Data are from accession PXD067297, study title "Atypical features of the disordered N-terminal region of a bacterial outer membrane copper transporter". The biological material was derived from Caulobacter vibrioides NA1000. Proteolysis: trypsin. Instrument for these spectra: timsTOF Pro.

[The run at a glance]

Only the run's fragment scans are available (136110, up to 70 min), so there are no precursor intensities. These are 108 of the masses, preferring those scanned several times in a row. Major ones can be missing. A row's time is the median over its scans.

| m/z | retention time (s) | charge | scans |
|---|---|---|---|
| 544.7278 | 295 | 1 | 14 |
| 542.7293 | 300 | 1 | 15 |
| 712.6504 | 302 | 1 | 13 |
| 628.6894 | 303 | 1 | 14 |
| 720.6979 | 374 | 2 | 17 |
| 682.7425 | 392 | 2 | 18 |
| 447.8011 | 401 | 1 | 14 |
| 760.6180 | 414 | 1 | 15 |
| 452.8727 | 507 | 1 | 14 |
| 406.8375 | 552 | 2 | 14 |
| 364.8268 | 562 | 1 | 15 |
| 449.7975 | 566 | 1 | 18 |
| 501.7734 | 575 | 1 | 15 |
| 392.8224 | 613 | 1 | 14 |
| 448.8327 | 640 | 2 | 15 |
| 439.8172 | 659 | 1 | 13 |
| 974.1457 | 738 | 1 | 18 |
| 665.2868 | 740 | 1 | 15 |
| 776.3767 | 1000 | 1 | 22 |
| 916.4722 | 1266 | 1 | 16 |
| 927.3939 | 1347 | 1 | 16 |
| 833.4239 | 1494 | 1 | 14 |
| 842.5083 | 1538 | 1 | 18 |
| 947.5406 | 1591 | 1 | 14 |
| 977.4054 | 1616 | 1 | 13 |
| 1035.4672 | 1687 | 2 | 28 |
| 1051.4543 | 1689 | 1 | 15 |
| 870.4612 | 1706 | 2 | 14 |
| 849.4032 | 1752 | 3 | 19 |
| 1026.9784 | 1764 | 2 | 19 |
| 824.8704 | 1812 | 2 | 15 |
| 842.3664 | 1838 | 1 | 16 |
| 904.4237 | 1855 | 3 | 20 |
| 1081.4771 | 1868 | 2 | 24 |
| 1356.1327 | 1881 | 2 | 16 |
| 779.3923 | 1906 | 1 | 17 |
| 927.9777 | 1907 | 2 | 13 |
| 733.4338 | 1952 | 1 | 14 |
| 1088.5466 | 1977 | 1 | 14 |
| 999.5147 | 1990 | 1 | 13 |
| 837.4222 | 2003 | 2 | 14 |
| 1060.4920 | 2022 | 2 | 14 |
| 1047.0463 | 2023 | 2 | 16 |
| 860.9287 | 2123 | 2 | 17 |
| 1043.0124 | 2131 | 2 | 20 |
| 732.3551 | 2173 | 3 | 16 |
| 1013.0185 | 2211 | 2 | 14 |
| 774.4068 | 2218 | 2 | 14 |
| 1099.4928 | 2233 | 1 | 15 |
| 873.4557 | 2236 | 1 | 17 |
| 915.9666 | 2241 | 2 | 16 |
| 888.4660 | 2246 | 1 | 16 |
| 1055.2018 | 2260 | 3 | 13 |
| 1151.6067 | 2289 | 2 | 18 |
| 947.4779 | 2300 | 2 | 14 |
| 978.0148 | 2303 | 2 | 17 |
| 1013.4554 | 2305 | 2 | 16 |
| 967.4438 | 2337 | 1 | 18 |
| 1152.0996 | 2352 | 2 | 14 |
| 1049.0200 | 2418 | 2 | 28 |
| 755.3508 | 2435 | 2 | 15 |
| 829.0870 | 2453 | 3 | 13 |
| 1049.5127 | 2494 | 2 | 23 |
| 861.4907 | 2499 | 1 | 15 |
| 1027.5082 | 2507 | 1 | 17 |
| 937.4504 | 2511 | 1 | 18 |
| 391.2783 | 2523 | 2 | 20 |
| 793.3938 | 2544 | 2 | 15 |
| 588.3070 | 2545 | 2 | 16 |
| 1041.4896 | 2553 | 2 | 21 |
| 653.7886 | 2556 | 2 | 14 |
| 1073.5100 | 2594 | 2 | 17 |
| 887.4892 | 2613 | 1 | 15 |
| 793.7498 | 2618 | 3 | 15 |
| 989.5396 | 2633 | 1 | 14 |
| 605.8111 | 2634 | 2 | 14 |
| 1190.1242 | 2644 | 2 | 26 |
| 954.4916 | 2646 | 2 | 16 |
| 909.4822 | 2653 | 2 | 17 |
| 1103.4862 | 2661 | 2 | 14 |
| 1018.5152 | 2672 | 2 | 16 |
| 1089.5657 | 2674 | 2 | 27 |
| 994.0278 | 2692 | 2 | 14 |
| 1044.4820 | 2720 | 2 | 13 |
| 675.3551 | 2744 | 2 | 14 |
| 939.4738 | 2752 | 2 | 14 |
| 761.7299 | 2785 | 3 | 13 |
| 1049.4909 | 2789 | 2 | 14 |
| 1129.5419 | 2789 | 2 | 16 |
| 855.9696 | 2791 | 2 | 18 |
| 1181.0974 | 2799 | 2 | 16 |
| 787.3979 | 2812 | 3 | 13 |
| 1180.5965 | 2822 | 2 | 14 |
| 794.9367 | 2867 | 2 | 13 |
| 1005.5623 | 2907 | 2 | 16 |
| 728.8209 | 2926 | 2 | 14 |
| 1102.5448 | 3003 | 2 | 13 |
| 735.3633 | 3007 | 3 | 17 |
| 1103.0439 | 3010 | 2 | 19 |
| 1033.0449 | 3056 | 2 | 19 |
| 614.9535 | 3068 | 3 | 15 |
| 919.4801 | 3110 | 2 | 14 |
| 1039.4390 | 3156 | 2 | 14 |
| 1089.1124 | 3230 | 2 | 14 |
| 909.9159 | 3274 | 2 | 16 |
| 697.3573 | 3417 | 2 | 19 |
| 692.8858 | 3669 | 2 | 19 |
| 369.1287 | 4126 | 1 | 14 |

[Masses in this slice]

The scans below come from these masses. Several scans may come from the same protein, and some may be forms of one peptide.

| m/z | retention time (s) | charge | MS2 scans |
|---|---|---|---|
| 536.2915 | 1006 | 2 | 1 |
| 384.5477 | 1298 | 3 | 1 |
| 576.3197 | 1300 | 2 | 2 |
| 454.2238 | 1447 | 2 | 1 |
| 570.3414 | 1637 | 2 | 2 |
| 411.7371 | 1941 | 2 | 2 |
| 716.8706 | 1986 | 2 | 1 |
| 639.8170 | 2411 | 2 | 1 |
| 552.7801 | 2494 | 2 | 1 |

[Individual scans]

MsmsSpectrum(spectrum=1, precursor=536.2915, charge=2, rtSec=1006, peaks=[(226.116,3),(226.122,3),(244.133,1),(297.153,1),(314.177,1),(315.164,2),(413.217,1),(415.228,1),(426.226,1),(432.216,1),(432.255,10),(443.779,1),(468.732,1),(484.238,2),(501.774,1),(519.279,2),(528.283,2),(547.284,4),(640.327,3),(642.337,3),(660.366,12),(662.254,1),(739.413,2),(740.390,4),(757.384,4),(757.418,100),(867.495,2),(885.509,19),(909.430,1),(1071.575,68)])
Ranked matches: {"ADKPLDTGVR": "high"}
Assignments: b3-H2O 297.153, y3-NH3 314.177, b3 315.164, y4-NH3 415.228, y4 432.255, int(PLDTG) 484.238, y5 547.284, b6 640.327, y6 660.366, y7-H2O 739.413, y7-NH3 740.390, y7 757.418, y8-H2O 867.495, y8 885.509, p 1071.575

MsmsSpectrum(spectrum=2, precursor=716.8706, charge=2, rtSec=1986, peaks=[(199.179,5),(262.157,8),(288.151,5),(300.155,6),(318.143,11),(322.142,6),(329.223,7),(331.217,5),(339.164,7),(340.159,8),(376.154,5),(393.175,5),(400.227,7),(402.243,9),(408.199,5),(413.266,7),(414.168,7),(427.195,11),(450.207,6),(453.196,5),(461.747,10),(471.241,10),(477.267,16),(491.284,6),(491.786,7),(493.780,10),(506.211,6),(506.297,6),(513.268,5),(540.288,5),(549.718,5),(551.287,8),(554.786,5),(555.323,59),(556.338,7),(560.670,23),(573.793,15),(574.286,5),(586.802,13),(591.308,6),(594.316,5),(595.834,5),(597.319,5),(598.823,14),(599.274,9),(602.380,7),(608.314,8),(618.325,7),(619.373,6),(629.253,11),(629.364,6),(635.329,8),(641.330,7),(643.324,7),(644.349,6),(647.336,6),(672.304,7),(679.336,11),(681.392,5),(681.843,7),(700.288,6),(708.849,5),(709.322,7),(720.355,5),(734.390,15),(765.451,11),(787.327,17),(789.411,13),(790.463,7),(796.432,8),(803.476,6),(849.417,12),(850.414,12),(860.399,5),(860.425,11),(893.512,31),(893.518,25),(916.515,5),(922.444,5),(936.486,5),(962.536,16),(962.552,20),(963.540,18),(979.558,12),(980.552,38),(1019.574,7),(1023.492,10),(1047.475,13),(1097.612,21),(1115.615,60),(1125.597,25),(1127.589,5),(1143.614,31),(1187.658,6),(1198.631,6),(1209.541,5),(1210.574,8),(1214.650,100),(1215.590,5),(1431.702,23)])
Ranked matches: {"ALDVRPLQSYAAE": "high"}
Assignments: b3 300.155, int(SYAA) 393.175, y4 453.196, b5 555.323, b11-H2O 2+ 598.823, b8 893.518, b9-H2O 962.536, b9-H2O isotope 963.540, b9 980.552, a10 1115.615, b10-H2O 1125.597, b10 1143.614, b11 1214.650

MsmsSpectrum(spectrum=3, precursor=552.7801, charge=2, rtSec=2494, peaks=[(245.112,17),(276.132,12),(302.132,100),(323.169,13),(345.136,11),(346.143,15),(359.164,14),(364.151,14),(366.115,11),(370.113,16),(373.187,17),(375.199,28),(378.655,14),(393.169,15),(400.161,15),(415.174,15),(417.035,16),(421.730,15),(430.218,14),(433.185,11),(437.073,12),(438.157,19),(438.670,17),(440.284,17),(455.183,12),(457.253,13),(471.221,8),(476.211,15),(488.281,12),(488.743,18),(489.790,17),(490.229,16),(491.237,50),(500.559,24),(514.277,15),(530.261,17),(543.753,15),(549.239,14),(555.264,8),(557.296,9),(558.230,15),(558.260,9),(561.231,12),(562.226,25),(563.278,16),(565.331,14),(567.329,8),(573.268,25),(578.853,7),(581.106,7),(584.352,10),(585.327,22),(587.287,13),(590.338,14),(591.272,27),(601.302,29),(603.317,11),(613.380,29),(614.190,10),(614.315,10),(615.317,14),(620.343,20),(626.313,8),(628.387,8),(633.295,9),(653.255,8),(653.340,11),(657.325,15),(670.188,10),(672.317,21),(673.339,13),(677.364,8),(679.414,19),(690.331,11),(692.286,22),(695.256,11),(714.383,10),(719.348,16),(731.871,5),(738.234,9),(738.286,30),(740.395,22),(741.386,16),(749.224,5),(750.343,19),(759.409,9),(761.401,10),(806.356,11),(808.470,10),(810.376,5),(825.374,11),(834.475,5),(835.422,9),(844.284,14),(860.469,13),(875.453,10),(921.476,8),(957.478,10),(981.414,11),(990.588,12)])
Ranked matches: {"FAGVDTVLGPE": "high"}
Assignments: y2 245.112, b3 276.132, y3 302.132, b4 375.199, b5 490.229, y5 514.277, a6 563.278, b6-H2O 573.268, b6 591.272, b7 690.331, y10 957.478

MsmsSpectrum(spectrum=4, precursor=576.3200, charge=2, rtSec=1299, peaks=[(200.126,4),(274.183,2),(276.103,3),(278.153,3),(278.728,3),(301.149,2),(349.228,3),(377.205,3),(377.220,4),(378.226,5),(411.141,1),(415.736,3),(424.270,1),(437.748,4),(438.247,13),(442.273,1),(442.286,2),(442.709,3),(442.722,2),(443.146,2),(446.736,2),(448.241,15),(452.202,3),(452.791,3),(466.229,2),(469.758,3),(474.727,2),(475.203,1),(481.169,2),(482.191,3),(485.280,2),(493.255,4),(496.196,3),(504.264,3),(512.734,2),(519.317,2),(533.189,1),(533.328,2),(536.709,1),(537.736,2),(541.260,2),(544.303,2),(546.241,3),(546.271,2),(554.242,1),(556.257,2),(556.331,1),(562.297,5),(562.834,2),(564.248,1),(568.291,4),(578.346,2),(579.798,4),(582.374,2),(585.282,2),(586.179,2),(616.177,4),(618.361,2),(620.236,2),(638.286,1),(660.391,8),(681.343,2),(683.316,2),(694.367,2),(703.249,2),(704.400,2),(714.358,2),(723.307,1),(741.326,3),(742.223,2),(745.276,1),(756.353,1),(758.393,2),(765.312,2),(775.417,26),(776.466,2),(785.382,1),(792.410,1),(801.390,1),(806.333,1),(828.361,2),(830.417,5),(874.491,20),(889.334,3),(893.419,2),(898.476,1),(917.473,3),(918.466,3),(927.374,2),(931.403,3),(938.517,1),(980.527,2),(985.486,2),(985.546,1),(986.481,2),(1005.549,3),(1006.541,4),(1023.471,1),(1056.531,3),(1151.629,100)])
Ranked matches: {"GRPHIVDVMK": "high"}
Assignments: y2 278.153, y3 377.220, b8 2+ 437.748, b4 448.241, y8 2+ 469.758, b5-NH3 544.303, int(PHIVD) 562.297, b6 660.391, y6 704.400, b7-NH3 758.393, b7 775.417, b8 874.491, y8 938.517, p 1151.629

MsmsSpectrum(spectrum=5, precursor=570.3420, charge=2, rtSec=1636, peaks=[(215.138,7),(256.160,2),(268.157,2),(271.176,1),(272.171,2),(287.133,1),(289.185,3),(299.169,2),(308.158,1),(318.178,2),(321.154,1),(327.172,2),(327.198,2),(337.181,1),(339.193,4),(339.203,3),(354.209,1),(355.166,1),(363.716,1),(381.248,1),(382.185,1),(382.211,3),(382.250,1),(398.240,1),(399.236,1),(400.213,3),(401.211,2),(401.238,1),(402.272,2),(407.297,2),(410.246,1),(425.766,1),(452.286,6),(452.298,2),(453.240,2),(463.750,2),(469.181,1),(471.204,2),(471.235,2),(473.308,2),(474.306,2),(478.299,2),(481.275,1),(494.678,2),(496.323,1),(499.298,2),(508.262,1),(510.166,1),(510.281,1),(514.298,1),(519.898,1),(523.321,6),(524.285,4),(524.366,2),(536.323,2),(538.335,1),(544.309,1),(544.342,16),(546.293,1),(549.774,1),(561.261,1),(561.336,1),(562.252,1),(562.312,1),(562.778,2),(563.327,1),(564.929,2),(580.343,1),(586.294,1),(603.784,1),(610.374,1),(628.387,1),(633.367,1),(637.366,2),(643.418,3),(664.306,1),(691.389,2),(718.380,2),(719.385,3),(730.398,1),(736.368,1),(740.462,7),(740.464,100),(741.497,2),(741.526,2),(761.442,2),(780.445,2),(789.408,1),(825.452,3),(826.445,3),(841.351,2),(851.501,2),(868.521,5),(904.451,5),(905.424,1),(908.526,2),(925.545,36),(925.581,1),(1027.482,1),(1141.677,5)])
Ranked matches: {"TIGQPVAAIAAK": "high"}
Assignments: b2 215.138, y3-H2O 271.176, y3 289.185, int(IGQ) 299.169, int(PVAA) 339.203, b4-H2O 382.211, b4 400.213, y4 402.272, int(PVAAI) 452.286, y5 473.308, int(PVAAIA) 523.321, y6 544.342, p-H2O 2+ 561.336, y7 643.418, y8 740.464, b9 851.501, y9 868.521, y10-NH3 908.526, y10 925.545

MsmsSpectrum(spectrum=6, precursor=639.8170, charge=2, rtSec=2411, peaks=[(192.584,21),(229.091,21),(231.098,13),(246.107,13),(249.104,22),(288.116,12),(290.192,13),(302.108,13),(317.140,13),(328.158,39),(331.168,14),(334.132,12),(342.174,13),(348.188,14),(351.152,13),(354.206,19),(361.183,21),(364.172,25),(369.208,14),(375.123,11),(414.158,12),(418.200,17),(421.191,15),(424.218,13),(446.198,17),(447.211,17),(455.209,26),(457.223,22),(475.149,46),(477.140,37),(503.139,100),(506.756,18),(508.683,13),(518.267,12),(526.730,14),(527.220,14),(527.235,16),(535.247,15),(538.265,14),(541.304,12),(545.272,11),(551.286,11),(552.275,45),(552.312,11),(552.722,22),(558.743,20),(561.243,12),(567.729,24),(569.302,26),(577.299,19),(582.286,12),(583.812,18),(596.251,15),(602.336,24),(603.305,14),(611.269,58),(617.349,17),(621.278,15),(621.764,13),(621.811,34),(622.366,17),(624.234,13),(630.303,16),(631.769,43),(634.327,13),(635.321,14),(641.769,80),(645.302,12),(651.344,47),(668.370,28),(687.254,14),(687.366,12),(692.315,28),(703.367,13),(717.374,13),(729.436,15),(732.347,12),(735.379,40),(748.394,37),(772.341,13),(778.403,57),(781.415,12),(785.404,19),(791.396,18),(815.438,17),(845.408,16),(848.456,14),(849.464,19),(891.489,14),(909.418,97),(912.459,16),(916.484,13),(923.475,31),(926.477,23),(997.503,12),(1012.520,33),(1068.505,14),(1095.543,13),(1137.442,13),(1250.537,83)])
Ranked matches: {"NGGVQLVFNTTE": "high"}
Assignments: b3 229.091, y2-H2O 231.098, y2 249.104, b4 328.158, a6 541.304, b6-H2O 551.286, b6-NH3 552.275, b6 569.302, y5 611.269, b7-NH3 651.344, b7 668.370, y6-H2O 692.315, b8 815.438, b9-NH3 912.459, b10-H2O 1012.520

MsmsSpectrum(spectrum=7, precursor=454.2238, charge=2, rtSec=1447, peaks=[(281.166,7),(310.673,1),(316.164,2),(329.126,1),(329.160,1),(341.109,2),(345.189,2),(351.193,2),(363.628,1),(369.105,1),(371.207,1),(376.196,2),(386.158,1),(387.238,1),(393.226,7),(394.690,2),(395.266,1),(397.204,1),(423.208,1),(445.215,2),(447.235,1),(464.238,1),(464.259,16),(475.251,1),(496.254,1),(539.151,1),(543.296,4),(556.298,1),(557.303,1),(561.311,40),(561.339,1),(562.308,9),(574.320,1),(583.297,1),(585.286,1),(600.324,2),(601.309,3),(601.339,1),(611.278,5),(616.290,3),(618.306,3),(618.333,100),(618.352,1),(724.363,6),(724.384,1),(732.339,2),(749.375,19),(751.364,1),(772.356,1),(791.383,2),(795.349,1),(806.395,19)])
Ranked matches: {"TGMGPAFAR": "high"}
Assignments: int(PAF) 316.164, b4-H2O 329.126, y3-NH3 376.196, y3 393.226, p-H2O 2+ 445.215, y4-NH3 447.235, y4 464.259, y5 561.311, y6-NH3 601.309, y6 618.333, y7-NH3 732.339, y7 749.375, y8 806.395

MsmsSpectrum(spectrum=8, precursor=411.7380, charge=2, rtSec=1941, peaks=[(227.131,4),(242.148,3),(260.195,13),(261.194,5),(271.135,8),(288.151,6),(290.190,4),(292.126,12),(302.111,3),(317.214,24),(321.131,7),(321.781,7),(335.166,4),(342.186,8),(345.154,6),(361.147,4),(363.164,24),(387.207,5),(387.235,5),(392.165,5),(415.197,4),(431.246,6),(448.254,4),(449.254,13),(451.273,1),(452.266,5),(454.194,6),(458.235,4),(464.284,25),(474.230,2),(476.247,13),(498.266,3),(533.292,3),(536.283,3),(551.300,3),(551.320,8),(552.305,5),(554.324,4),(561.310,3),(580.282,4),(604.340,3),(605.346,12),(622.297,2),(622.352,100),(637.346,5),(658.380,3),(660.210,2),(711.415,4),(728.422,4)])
Ranked matches: {"SLASFGLK": "high"}
Assignments: y2 260.195, int(SFG) 292.126, y3 317.214, int(ASFG) 363.164, y4 464.284, y5 551.320, y6-H2O 604.340, y6 622.352

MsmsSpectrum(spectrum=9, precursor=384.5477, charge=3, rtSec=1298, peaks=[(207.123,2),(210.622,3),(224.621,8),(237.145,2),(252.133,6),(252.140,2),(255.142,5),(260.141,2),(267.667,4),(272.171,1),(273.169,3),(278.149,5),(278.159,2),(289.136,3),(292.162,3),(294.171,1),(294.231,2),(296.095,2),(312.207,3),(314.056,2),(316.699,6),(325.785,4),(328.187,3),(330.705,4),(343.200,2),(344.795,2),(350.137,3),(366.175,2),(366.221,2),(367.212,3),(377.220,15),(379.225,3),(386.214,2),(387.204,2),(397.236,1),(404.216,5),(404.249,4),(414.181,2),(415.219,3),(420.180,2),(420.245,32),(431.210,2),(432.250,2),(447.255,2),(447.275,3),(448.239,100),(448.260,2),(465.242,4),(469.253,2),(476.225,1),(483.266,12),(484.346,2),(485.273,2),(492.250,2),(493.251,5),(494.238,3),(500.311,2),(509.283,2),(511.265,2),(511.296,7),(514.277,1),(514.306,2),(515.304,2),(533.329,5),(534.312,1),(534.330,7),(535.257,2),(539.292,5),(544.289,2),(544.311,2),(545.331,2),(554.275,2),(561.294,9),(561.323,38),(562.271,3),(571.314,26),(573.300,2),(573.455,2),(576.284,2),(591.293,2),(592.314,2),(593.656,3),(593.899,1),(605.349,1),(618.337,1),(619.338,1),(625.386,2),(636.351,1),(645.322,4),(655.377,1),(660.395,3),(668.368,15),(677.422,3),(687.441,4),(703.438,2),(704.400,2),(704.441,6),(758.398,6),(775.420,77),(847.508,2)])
Same neutral mass as scan 4, at another charge and at about the same time. Shared peaks include scan 4's b4, b6, b7, y2, y3 and y6.
Ranked matches: {"GRPHIVDVMK": "fairly high"}
Assignments: b4 2+ 224.621, y2-H2O 260.141, y2 278.149, int(IVD) 328.187, b6 2+ 330.705, y3 377.220, a4 420.245, b4-NH3 431.210, b4 448.239, int(HIVD) 465.242, y4 492.250, a5 533.329, y9-NH3 2+ 539.292, b5-NH3 544.289, b5 561.323, y5-H2O 573.300, b6 660.395, y6 704.400, b7-NH3 758.398, b7 775.420

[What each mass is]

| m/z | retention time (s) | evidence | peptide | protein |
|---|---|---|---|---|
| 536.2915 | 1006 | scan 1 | ADKPLDTGVR | DUF2842 domain-containing protein (A0A0H3C9C9) |
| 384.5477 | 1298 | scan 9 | GRPHIVDVMK | carB |
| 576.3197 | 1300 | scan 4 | GRPHIVDVMK | carB |
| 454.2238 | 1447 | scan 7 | TGMGPAFAR | carB |
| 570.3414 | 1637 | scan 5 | TIGQPVAAIAAK | carB |
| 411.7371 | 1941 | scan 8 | SLASFGLK | carB |
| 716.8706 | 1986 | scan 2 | ALDVRPLQSYAAE | carB |
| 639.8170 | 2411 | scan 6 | NGGVQLVFNTTE | carB |
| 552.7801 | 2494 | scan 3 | FAGVDTVLGPE | carB |

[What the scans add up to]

- Scans 2, 3, 4, 5, 6, 7, 8 and 9: 7 peptides of Carbamoyl phosphate synthase large chain (carB, Q9A4D6). These scans cover residues 873-884, 890-897, 916-926, 944-952, 1023-1044 and 1087-1099 of its 1099 residues.